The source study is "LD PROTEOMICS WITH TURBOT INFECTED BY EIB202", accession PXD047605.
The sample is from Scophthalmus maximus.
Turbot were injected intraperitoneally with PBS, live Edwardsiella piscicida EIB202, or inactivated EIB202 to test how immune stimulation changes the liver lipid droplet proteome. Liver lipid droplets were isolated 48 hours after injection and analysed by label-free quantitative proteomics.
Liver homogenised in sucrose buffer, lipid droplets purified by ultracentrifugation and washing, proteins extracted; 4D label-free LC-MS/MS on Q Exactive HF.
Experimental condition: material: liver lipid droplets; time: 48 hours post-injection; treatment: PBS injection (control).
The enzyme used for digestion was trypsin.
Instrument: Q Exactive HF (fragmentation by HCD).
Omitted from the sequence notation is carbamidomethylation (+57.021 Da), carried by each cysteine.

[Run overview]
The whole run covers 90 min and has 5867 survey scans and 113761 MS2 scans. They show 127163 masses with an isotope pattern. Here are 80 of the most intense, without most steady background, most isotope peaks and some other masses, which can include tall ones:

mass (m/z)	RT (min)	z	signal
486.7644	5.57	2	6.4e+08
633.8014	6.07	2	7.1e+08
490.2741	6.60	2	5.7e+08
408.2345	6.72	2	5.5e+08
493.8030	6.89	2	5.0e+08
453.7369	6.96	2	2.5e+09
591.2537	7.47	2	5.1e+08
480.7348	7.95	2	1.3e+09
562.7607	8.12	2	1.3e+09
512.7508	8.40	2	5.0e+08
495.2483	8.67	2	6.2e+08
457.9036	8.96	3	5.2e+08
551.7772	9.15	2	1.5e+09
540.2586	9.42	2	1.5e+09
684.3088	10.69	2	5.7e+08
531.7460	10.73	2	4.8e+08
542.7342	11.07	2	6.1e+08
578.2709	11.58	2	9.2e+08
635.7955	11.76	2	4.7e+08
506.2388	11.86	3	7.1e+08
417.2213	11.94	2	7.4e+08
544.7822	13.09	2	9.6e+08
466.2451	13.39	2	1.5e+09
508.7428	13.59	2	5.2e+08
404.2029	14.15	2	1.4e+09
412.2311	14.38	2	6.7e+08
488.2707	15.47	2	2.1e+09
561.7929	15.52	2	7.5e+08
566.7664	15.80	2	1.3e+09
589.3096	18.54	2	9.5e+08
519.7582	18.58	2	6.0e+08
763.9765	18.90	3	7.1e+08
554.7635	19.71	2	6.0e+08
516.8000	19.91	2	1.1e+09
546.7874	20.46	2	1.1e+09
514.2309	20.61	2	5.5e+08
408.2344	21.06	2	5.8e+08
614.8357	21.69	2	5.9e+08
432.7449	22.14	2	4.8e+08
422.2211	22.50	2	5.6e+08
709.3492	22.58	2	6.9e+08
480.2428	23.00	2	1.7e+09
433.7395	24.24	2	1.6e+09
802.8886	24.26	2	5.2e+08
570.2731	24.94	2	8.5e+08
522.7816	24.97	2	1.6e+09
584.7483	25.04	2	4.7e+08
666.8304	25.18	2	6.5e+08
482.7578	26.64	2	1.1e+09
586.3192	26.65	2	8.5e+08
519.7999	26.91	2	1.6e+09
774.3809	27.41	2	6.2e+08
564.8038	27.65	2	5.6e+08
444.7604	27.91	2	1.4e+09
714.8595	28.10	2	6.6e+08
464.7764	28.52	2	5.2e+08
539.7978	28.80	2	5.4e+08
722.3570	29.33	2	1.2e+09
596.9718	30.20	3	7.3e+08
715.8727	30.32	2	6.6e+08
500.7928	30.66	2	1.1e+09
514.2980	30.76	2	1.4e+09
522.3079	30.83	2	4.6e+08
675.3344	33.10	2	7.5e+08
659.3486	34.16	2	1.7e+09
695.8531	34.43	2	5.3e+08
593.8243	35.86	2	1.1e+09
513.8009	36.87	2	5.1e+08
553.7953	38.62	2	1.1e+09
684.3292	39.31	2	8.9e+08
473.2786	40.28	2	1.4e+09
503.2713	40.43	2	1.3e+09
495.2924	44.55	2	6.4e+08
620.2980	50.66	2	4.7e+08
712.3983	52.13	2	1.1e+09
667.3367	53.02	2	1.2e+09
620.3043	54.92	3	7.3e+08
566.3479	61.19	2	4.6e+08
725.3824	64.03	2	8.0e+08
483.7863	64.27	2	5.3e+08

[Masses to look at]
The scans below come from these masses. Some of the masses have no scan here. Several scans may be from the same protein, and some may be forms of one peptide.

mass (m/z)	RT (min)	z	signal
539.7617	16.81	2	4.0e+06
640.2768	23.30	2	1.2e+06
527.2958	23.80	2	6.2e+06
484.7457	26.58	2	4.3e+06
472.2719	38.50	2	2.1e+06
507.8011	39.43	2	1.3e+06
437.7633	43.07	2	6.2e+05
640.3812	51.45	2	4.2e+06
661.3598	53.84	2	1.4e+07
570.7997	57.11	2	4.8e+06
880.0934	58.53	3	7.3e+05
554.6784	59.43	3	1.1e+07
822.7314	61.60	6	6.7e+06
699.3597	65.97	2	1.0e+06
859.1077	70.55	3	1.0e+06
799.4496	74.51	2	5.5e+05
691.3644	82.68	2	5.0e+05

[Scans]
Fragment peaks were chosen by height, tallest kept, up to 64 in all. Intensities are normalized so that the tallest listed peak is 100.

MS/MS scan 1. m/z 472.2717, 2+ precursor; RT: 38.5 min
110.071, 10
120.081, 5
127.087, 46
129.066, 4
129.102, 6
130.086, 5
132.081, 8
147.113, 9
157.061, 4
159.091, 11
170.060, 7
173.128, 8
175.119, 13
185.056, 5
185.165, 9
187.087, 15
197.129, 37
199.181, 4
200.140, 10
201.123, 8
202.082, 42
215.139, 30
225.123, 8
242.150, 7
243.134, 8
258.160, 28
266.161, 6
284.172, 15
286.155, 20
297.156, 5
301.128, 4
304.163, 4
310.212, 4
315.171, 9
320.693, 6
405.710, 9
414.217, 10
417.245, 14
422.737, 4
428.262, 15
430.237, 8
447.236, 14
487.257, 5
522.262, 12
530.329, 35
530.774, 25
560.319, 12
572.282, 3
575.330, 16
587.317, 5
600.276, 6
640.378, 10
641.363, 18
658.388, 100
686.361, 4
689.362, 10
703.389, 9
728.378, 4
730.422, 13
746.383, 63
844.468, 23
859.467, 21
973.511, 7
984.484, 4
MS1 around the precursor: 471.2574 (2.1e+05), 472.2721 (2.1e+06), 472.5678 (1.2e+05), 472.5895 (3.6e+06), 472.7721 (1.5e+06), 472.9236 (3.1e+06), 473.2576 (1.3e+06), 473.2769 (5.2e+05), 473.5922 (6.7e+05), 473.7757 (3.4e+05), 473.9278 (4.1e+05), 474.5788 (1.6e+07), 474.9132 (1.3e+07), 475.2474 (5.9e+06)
Peak identities: {"159.09": "Imm-W", "175.12": "y1", "258.16": "a2", "286.16": "b2", "304.16": "y2", "320.69": "y5-H2O 2+", "414.22": "b3", "417.25": "y3", "422.74": "y6 2+", "530.33": "y4", "640.38": "b5", "641.36": "y5-NH3", "658.39": "y5", "844.47": "y6"}
Proposed sequence: VWQILER
Assignment confidence: 90%
Other candidates: -
Looks chimeric with: ELISNLGEIYHK/3 at m/z 472.59, with y1 147.11, b2 243.13, y2 284.17, y3 447.24, y4 560.32, y5 689.36, y6 746.38, y7 859.47, y8 973.51

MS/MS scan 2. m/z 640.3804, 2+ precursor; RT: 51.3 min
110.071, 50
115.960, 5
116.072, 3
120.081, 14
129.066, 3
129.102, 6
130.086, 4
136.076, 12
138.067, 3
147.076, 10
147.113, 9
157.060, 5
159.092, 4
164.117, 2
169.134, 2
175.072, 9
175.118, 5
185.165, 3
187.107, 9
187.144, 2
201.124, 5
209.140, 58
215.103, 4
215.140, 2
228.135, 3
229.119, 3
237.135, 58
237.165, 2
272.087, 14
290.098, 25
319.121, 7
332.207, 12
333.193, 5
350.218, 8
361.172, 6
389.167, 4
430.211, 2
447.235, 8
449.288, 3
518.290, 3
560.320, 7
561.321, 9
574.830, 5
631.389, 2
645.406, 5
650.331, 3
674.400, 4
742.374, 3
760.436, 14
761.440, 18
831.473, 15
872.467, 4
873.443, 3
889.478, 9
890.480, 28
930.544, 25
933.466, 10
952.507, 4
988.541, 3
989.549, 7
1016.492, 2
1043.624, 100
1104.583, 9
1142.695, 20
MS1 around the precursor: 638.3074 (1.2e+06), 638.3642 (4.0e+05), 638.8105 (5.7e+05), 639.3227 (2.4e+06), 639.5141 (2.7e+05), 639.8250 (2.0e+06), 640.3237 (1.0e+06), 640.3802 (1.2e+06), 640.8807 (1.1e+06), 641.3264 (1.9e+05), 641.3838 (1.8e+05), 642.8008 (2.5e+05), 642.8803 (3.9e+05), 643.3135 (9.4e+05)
Peak identities: {"110.07": "Imm-H", "120.08": "Imm-F", "209.14": "a2", "237.14": "b2", "332.21": "b3-H2O", "350.22": "b3", "449.29": "b4", "518.29": "b9 2+", "574.83": "b10 2+", "645.41": "y5", "760.44": "y6", "831.47": "y7", "930.54": "y8", "1043.62": "y9", "1142.70": "y10"}
Proposed sequence: HVLVADRPFLL
Assignment confidence: 99%
Other candidates: -

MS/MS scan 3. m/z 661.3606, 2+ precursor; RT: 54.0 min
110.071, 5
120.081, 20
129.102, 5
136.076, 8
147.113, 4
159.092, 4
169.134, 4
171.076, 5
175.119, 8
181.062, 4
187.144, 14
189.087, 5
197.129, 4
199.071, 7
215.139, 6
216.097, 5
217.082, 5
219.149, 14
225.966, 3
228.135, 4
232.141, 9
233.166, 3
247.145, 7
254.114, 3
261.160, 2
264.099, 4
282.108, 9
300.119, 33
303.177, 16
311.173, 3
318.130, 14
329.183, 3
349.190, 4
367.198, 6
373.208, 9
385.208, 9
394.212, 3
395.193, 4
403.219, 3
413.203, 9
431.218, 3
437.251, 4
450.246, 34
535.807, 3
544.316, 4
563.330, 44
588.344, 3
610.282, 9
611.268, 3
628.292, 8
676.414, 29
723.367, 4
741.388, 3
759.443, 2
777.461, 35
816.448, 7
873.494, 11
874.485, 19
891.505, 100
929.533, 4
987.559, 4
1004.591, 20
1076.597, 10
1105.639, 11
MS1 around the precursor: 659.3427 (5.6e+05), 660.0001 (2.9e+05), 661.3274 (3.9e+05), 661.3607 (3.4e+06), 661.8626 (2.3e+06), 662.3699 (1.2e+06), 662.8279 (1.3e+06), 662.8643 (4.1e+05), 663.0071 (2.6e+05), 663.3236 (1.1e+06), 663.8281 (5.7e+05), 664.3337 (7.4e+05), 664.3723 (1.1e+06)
Peak identities: {"120.08": "Imm-F", "175.12": "y1", "187.14": "TI-CO internal", "189.09": "a2", "197.13": "TI-H2O internal", "199.07": "b2-H2O", "215.14": "TI internal", "216.10": "NT internal", "217.08": "b2", "228.14": "IN internal", "232.14": "y2", "233.17": "LF-CO internal", "261.16": "LF internal", "300.12": "b3-H2O", "303.18": "y3", "311.17": "TIN-H2O internal", "318.13": "b3", "329.18": "TIN internal", "403.22": "a4", "413.20": "b4-H2O", "431.22": "b4", "437.25": "y8-H2O 2+", "450.25": "y4", "544.32": "y10-H2O 2+", "563.33": "y5", "628.29": "b6-H2O", "676.41": "y6", "777.46": "y7", "873.49": "y8-H2O", "874.49": "y8-NH3", "891.51": "y8", "987.56": "y9-NH3", "1004.59": "y9", "1105.64": "y10"}
Proposed sequence: ESTINTLLFAGR
Assignment confidence: 99%
Other candidates: -
Looks chimeric with: FVFLTQTIPEK/2 at m/z 661.87, with y1 147.11, b2 247.15, y3 373.21, b3 394.21, y7 816.45, y8 929.53, y9 1076.60

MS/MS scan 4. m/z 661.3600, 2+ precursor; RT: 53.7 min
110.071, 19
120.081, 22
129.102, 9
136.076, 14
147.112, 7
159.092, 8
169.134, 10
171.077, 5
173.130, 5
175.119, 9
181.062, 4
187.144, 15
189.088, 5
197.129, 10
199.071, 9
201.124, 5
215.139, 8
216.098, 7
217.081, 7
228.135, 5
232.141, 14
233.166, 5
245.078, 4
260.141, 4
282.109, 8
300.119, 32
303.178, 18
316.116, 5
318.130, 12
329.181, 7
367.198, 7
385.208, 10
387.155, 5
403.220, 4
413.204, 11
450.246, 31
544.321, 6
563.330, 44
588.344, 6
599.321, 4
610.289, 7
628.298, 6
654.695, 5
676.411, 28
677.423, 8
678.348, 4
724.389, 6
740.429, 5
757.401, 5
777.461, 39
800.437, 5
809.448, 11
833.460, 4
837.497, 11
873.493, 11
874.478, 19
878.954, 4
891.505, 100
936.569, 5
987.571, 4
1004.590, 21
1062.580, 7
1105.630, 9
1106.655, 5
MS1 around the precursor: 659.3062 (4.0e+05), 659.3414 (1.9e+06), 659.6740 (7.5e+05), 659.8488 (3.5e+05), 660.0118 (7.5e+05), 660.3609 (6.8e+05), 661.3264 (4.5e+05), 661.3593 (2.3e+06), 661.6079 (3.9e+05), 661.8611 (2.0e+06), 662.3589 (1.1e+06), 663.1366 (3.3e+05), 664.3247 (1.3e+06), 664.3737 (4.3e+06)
The same precursor as scan 3 and at about the same time. Shared peaks include scan 3's y3, y4, y5, y6, y7, y8, y9 and y10.
Peak identities: {"120.08": "Imm-F", "175.12": "y1", "187.14": "TI-CO internal", "189.09": "a2", "197.13": "TI-H2O internal", "199.07": "b2-H2O", "215.14": "TI internal", "216.10": "NT internal", "217.08": "b2", "228.14": "IN internal", "232.14": "y2", "300.12": "b3-H2O", "303.18": "y3", "318.13": "b3", "329.18": "TIN internal", "413.20": "b4-H2O", "450.25": "y4", "544.32": "y10-H2O 2+", "563.33": "y5", "628.30": "b6-H2O", "676.41": "y6", "777.46": "y7", "873.49": "y8-H2O", "874.48": "y8-NH3", "891.51": "y8", "1004.59": "y9", "1105.63": "y10"}
Proposed sequence: ESTINTLLFAGR
Assignment confidence: 99%
Other candidates: -

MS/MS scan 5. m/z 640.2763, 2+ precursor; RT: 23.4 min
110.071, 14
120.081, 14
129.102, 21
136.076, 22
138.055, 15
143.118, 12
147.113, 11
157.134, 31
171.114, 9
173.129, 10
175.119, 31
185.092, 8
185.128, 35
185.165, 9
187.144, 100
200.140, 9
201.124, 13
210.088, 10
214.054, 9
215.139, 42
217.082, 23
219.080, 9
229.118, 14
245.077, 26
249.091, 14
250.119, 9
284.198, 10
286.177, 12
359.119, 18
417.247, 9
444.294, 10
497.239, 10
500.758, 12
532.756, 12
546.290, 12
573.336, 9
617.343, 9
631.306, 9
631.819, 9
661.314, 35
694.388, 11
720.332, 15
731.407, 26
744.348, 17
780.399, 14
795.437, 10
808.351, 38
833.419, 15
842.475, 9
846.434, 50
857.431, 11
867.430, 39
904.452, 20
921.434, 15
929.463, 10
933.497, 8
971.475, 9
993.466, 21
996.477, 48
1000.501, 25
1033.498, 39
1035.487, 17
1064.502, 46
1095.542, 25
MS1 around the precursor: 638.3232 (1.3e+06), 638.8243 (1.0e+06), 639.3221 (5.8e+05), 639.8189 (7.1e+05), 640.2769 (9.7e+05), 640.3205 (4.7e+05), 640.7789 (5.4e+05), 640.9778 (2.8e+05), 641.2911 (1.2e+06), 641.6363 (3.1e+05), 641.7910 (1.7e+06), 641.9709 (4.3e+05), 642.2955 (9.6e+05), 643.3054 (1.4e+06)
Peak identities: {"175.12": "y1", "217.08": "a2", "245.08": "b2", "359.12": "b3", "417.25": "y3", "546.29": "y4", "661.31": "y5", "744.35": "y6-CH4SO", "808.35": "y6", "857.43": "y7-CH4SO", "921.43": "y7", "971.48": "y8-CH4SO", "1035.49": "y8"}
Proposed sequence: DENLM(ox)DELER
Assignment confidence: 99%
Other candidates: -

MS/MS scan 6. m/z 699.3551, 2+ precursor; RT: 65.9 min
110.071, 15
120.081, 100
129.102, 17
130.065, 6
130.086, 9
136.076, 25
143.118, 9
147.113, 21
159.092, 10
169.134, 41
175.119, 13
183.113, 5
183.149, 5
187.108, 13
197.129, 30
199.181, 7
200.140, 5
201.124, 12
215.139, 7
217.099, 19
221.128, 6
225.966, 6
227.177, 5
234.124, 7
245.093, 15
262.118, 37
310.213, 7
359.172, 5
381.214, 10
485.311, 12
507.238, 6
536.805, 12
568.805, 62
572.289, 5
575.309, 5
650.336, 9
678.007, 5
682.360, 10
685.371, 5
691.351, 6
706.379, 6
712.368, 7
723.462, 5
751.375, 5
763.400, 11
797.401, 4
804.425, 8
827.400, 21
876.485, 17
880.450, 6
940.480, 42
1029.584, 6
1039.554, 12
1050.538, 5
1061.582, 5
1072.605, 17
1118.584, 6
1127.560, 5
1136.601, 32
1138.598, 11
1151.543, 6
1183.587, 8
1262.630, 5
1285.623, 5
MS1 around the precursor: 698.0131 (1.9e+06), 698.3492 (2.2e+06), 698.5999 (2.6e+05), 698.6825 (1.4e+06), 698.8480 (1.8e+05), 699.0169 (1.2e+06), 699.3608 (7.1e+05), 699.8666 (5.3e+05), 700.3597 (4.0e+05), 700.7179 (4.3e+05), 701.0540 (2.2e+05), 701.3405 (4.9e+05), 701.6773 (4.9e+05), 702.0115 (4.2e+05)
Peak identities: {"120.08": "Imm-F", "129.10": "y1-H2O", "130.09": "y1-NH3", "147.11": "y1", "169.13": "PV-CO internal", "197.13": "PV internal", "234.12": "a2", "245.09": "b2-NH3", "262.12": "b2", "310.21": "PVL internal", "359.17": "b3", "381.21": "y3", "536.81": "y10-CH4SO 2+", "568.81": "y10 2+", "712.37": "y6", "763.40": "y7-CH4SO", "827.40": "y7", "876.49": "y8-CH4SO", "940.48": "y8", "1039.55": "y9", "1072.61": "y10-CH4SO", "1118.58": "y10-H2O", "1136.60": "y10"}
Proposed sequence: FNPVLDM(ox)LASFK
Assignment confidence: 90%
Other candidates: -

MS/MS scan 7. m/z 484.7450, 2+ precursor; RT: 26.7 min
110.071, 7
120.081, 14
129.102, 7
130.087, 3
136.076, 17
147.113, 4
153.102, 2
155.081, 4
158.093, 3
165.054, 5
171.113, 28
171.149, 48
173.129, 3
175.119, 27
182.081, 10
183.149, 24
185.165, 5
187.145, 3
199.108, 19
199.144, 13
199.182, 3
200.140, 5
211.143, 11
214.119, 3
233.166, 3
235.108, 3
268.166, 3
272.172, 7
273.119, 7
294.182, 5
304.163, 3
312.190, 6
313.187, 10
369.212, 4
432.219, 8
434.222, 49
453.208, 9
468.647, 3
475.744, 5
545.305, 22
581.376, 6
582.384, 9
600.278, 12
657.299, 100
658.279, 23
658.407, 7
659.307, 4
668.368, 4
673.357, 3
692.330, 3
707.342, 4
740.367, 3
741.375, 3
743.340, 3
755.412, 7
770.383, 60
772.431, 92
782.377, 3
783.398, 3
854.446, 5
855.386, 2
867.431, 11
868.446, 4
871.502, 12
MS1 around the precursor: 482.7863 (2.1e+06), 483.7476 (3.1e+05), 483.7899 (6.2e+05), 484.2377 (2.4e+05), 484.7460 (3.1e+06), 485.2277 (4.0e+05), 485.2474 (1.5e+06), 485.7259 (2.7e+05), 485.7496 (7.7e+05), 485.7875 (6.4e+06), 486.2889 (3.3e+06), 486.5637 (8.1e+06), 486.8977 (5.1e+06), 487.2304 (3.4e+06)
Peak identities: {"120.08": "Imm-F", "136.08": "Imm-Y", "158.09": "y1-NH3", "171.11": "a2", "175.12": "y1", "183.15": "PL-CO internal", "199.11": "b2", "211.14": "PL internal", "268.17": "PLG internal", "273.12": "y2-NH3", "294.18": "b3-H2O", "312.19": "b3", "369.21": "b4", "434.22": "y7 2+", "453.21": "y3", "475.74": "prec-H2O 2+", "600.28": "y4", "657.30": "y5", "770.38": "y6", "867.43": "y7"}
Proposed sequence: TPLGFYDR
Assignment confidence: 99%
Other candidates: -

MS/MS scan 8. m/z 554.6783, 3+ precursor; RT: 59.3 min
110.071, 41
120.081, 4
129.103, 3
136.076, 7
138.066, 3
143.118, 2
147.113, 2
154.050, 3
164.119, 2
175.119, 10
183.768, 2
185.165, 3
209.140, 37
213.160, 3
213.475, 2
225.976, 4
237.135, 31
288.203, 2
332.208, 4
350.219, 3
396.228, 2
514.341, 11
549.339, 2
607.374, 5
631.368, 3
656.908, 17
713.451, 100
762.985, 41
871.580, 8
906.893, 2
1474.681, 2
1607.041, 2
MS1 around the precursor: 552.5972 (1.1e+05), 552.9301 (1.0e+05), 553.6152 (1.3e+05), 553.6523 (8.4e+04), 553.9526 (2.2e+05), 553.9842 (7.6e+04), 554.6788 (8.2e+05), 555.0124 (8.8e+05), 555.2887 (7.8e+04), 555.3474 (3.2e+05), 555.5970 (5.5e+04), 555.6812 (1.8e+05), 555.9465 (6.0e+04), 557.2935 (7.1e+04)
Peak identities: {"110.07": "Imm-H", "120.08": "Imm-F", "175.12": "y1", "185.17": "VL-CO internal", "209.14": "a2", "213.16": "VL internal", "237.14": "b2", "288.20": "y2", "332.21": "b3-H2O", "350.22": "b3", "396.23": "b7 2+", "514.34": "y8 2+", "607.37": "y10 2+", "631.37": "b11 2+", "656.91": "y11 2+", "713.45": "y12 2+", "762.99": "y13 2+", "871.58": "y7"}
Proposed sequence: HVLVADRPFLLLIR
Assignment confidence: 99%
Other candidates: -

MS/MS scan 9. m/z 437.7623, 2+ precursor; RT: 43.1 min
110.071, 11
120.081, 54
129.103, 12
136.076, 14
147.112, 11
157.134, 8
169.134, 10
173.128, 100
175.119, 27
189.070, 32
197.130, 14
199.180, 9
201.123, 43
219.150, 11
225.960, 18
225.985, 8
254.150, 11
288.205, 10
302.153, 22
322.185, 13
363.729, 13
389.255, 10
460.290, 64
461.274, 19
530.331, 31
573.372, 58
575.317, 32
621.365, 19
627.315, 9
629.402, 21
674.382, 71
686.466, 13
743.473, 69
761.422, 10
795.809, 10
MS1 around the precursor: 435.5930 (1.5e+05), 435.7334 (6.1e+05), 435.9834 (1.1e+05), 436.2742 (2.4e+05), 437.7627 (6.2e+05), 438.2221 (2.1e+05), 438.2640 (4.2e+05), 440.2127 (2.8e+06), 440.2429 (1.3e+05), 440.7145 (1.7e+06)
Peak identities: {"175.12": "y1", "189.07": "b2", "288.21": "y2", "302.15": "b3", "363.73": "y7-NH3 2+", "389.26": "y3", "460.29": "y4", "573.37": "y5", "686.47": "y6", "743.47": "y7"}
Proposed sequence: MGLLATLR
Assignment confidence: 99%
Other candidates: -

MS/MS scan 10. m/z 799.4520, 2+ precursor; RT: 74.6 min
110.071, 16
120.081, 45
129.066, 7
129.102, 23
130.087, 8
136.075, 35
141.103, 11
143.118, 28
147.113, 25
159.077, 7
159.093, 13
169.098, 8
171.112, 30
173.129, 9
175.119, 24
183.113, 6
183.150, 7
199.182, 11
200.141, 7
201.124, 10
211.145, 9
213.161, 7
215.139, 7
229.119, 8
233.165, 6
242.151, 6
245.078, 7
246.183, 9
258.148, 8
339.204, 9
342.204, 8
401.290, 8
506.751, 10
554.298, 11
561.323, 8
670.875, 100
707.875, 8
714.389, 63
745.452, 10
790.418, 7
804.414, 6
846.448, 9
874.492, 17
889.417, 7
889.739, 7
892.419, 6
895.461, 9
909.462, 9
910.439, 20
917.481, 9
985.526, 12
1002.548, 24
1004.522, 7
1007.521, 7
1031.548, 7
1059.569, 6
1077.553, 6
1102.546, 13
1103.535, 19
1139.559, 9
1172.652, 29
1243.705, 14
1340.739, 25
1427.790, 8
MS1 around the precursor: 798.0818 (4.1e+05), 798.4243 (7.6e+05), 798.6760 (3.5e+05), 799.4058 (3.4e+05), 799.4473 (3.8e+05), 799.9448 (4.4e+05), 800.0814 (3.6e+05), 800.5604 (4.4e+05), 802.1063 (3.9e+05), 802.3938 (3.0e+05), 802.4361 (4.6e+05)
Peak identities: {"129.07": "AG internal", "129.10": "y1-H2O", "130.09": "y1-NH3", "141.10": "PA-CO internal", "143.12": "a2", "147.11": "y1", "169.10": "PA internal", "171.11": "b2", "173.13": "SL-CO internal", "183.11": "SL-H2O internal", "201.12": "SL internal", "213.16": "LV internal", "229.12": "ID internal", "242.15": "LQ internal", "246.18": "y2", "258.15": "b3", "339.20": "PAGL internal", "561.32": "y5", "670.88": "y13 2+", "714.39": "y14 2+", "745.45": "y7", "874.49": "y8", "985.53": "y9-NH3", "1002.55": "y9", "1172.65": "y11", "1243.71": "y12", "1340.74": "y13", "1427.79": "y14"}
Proposed sequence: AVSPAGLQEAIDSLVK
Assignment confidence: 90%
Other candidates: -

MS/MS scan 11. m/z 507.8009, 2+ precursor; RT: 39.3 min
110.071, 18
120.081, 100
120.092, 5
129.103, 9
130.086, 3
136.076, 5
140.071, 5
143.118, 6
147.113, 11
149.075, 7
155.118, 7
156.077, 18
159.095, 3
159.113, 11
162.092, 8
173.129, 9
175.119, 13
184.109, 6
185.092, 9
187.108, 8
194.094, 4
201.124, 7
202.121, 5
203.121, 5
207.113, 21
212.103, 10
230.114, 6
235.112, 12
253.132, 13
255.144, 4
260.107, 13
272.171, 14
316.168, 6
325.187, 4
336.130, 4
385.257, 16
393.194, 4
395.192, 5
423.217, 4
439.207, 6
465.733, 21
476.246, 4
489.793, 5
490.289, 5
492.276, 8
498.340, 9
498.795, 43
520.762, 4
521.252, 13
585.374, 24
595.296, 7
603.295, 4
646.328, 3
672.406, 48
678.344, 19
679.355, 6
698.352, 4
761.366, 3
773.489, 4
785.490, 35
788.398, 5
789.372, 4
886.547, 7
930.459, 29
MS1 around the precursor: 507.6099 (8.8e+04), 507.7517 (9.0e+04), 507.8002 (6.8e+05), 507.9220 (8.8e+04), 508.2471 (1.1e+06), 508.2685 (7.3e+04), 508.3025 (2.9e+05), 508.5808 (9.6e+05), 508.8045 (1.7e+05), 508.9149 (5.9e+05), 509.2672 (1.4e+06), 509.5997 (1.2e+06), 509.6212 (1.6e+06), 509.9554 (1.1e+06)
Peak identities: {"175.12": "y1", "202.12": "a2", "212.10": "b2-H2O", "230.11": "b2", "255.14": "y2-NH3", "272.17": "y2", "325.19": "b3-H2O", "385.26": "y3", "498.34": "y4", "498.80": "prec-H2O 2+", "585.37": "y5", "672.41": "y6", "785.49": "y7"}
Proposed sequence: QTLSSLLPR
Assignment confidence: 99%
Other candidates: -

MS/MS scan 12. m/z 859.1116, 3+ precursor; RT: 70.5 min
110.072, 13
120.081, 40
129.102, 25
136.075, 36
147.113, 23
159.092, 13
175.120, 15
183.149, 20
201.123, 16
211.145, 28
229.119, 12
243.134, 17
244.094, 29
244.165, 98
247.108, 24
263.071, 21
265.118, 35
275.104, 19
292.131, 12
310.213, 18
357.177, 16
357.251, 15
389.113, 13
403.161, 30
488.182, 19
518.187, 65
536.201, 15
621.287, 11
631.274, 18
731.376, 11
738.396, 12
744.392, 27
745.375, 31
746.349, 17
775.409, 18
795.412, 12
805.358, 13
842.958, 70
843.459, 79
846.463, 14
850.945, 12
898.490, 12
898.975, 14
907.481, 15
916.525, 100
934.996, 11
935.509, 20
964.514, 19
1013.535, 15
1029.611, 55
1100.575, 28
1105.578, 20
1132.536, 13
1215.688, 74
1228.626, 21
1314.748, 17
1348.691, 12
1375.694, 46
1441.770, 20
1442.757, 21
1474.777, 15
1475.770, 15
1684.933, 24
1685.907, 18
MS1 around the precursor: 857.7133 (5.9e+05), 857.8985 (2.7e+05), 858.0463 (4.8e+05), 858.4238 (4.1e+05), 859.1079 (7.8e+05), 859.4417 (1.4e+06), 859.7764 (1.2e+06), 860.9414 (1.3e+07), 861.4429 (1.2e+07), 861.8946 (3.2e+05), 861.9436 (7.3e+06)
Peak identities: {"110.07": "Imm-H", "120.08": "Imm-F", "129.10": "y1-H2O", "136.08": "Imm-Y", "147.11": "y1", "183.15": "PI-CO internal", "201.12": "DL-CO internal", "211.15": "PI internal", "229.12": "DL internal", "243.13": "LE internal", "244.09": "QD internal", "244.17": "y2", "265.12": "a2", "275.10": "b2-H2O", "292.13": "YQ internal", "310.21": "PIV internal", "357.18": "QDL internal", "357.25": "y3", "403.16": "b3-H2O", "518.19": "b4-H2O", "536.20": "b4", "631.27": "b5-H2O", "842.96": "y15 2+", "843.46": "y15 2+ isotope", "898.49": "y16-H2O 2+", "898.98": "y16-NH3 2+", "907.48": "y16 2+", "1013.54": "y9", "1100.58": "y10", "1228.63": "y11", "1375.69": "y12", "1474.78": "y13", "1475.77": "b12", "1684.93": "y15"}
Proposed sequence: EYQDLLEPIVFQSYEGHAVIPK
Assignment confidence: 99%
Other candidates: -

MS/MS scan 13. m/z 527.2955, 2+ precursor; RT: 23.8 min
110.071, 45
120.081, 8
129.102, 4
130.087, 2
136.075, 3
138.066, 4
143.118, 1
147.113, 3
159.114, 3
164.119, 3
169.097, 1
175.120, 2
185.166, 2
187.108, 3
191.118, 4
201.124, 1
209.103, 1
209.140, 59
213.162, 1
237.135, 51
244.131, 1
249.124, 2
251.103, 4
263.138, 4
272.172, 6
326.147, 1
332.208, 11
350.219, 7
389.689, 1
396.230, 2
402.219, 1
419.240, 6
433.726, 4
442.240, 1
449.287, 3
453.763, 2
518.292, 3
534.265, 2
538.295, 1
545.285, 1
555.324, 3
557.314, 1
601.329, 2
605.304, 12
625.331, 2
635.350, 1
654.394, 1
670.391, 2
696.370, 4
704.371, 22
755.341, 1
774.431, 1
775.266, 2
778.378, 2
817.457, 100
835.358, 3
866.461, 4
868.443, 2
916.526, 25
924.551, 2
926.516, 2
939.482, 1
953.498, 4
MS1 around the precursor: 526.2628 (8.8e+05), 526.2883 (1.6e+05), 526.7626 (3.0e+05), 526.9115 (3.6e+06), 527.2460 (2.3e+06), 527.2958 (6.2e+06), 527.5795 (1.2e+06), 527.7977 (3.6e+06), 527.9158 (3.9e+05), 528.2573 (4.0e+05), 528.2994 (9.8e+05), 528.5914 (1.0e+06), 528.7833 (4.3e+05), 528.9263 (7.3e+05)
Compared with scan 2, this peptide measures about 226.17 Da lighter. Recurring here: scan 2's b2, b3 and b4. Shifted by that mass: that scan's y5 to 419.24 (y3 here), y6 to 534.27 (y4 here), y7 to 605.30 (y5 here), y8 to 704.37 (y6 here), y9 to 817.46 (y7 here).
Peak identities: {"110.07": "Imm-H", "120.08": "Imm-F", "185.17": "VL-CO internal", "209.14": "a2", "213.16": "VL internal", "237.14": "b2", "263.14": "y2", "332.21": "b3-H2O", "350.22": "b3", "396.23": "b7 2+", "419.24": "y3", "442.24": "VADR internal", "449.29": "b4", "518.29": "prec-H2O 2+", "534.27": "y4", "605.30": "y5", "635.35": "b6", "704.37": "y6", "774.43": "b7-NH3", "817.46": "y7", "916.53": "y8"}
Proposed sequence: HVLVADRPF
Assignment confidence: 99%
Other candidates: -

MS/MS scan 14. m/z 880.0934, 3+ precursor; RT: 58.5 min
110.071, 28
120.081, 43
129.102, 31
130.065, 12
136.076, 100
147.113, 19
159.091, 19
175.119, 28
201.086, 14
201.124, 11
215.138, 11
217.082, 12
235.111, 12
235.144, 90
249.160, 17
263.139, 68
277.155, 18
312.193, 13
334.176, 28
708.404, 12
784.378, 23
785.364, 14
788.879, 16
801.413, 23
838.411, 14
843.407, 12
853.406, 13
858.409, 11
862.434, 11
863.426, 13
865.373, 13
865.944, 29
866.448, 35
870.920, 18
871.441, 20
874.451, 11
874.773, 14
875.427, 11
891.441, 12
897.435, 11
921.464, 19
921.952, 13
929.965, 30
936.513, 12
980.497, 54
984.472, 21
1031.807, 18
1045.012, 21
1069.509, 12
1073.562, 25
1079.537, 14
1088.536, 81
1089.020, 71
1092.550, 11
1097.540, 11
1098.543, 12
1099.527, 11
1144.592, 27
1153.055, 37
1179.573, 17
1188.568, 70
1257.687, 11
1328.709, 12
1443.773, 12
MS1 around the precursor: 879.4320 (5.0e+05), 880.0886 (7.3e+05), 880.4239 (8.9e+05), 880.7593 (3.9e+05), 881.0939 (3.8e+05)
Peak identities: {"110.07": "Imm-H", "136.08": "Imm-Y", "175.12": "y1", "201.09": "AE internal", "201.12": "SL internal", "217.08": "ES internal", "235.14": "a2", "263.14": "b2", "334.18": "b3", "708.40": "y6", "801.41": "y15 2+", "865.94": "y16 2+", "866.45": "y16 2+ isotope", "921.46": "y17-NH3 2+", "929.97": "y17 2+", "936.51": "y8", "980.50": "y18 2+", "1045.01": "y19 2+", "1073.56": "y9", "1079.54": "y20-H2O 2+", "1088.54": "y20 2+", "1144.59": "y10", "1153.06": "y21 2+", "1179.57": "y22-H2O 2+", "1188.57": "y22 2+", "1257.69": "y11", "1328.71": "y12", "1443.77": "y13"}
Proposed sequence: VYAESETQESADALAHEVSLAVYR
Assignment confidence: 99%
Other candidates: -

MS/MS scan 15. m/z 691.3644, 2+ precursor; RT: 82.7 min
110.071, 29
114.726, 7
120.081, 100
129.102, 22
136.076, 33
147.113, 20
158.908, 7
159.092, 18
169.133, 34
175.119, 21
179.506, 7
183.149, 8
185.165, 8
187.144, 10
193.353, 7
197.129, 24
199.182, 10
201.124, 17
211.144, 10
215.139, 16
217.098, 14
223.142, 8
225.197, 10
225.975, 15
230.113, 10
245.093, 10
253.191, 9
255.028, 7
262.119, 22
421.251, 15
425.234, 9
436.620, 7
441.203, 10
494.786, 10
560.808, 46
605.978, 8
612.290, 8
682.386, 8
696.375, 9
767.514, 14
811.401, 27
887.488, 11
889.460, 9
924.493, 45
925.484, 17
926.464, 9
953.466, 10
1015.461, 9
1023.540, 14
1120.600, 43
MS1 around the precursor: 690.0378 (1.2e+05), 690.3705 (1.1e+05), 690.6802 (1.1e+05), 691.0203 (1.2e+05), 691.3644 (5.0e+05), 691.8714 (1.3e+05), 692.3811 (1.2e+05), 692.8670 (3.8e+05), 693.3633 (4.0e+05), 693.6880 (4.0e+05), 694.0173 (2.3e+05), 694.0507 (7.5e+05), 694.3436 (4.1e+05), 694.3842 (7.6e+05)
Relative to scan 6, this peptide measures about 15.98 Da lighter. The peaks in common include scan 6's b2 and y1. Moved by the same mass, divided by the ion's charge: scan 6's y6 to 696.38, y7 to 811.40, y8 to 924.49, y10 to 1120.60, y10 2+ to 560.81.
Peak identities: {"120.08": "Imm-F", "129.10": "y1-H2O", "147.11": "y1", "245.09": "b2-NH3", "262.12": "b2", "560.81": "y10 2+", "696.38": "y6", "811.40": "y7", "924.49": "y8", "1120.60": "y10"}
Proposed sequence: FNPVLDMLASFK
Assignment confidence: 99%
Other candidates: -

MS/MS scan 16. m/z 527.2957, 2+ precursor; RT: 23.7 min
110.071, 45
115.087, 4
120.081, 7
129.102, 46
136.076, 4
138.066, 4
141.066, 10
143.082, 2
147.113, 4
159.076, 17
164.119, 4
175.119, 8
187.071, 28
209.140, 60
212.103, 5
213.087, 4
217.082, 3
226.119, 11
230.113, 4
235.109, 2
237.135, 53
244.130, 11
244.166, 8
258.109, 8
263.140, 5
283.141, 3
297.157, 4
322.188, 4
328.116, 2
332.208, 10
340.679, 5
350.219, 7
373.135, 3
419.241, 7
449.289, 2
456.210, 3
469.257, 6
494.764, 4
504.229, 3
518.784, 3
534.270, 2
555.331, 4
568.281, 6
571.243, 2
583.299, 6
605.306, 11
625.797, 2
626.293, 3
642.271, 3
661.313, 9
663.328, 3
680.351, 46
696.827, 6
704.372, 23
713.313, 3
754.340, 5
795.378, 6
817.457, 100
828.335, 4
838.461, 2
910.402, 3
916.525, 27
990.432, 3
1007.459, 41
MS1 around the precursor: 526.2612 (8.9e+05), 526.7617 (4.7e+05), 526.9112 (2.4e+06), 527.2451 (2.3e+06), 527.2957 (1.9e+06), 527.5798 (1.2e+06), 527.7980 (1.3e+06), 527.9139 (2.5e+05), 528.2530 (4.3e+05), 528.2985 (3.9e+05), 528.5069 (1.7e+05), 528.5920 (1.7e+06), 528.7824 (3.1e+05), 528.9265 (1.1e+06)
Same precursor as scan 13 and at about the same time. Shared peaks include scan 13's b4, y2, y3, y4, y5, y6, y7 and y8.
Peak identities: {"110.07": "Imm-H", "120.08": "Imm-F", "159.08": "AD-CO internal", "187.07": "AD internal", "209.14": "a2", "237.14": "b2", "263.14": "y2", "332.21": "b3-H2O", "350.22": "b3", "419.24": "y3", "449.29": "b4", "518.78": "prec-NH3 2+", "534.27": "y4", "605.31": "y5", "704.37": "y6", "817.46": "y7", "916.53": "y8"}
Proposed sequence: HVLVADRPF
Assignment confidence: 99%
Other candidates: -

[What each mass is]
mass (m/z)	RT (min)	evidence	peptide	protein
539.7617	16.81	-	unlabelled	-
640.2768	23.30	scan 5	DENLM(ox)DELER	PHKB
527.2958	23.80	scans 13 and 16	HVLVADRPF	serpinc1
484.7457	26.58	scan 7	TPLGFYDR	PHKB
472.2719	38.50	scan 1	VWQILER	PHKB
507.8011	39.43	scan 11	QTLSSLLPR	PHKB
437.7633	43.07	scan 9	MGLLATLR	Phosphoacetylglucosamine mutase (A0A6A4RVD0)
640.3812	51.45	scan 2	HVLVADRPFLL	serpinc1
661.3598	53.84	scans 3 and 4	ESTINTLLFAGR	serpinc1
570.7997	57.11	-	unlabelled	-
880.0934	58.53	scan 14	VYAESETQESADALAHEVSLAVYR	Phosphoacetylglucosamine mutase (A0A6A4RVD0)
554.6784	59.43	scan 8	HVLVADRPFLLLIR	serpinc1
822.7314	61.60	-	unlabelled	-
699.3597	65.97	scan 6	FNPVLDM(ox)LASFK	PHKB
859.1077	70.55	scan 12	EYQDLLEPIVFQSYEGHAVIPK	PHKB
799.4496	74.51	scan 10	AVSPAGLQEAIDSLVK	Phosphoacetylglucosamine mutase (A0A6A4RVD0)
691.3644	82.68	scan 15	FNPVLDMLASFK	PHKB

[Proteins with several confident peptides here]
- Scans 1, 5, 6, 7, 11, 12 and 15: 6 peptides of Phosphorylase b kinase regulatory subunit (PHKB, A0A8D3ALZ8). These scans cover residues 272-280, 382-403, 626-637, 753-762 and 932-946 of its 1088 residues.
- Scans 2, 3, 4, 8, 13 and 16: 4 peptides of Antithrombin-III (serpinc1, A0A8D3AWG5). These scans cover residues 434-459 of its 466 residues.
- Scans 9, 10 and 14: 3 peptides of Phosphoacetylglucosamine mutase (F2P81_023950, A0A6A4RVD0). These scans cover residues 77-84, 508-523 and 543-566 of its 579 residues.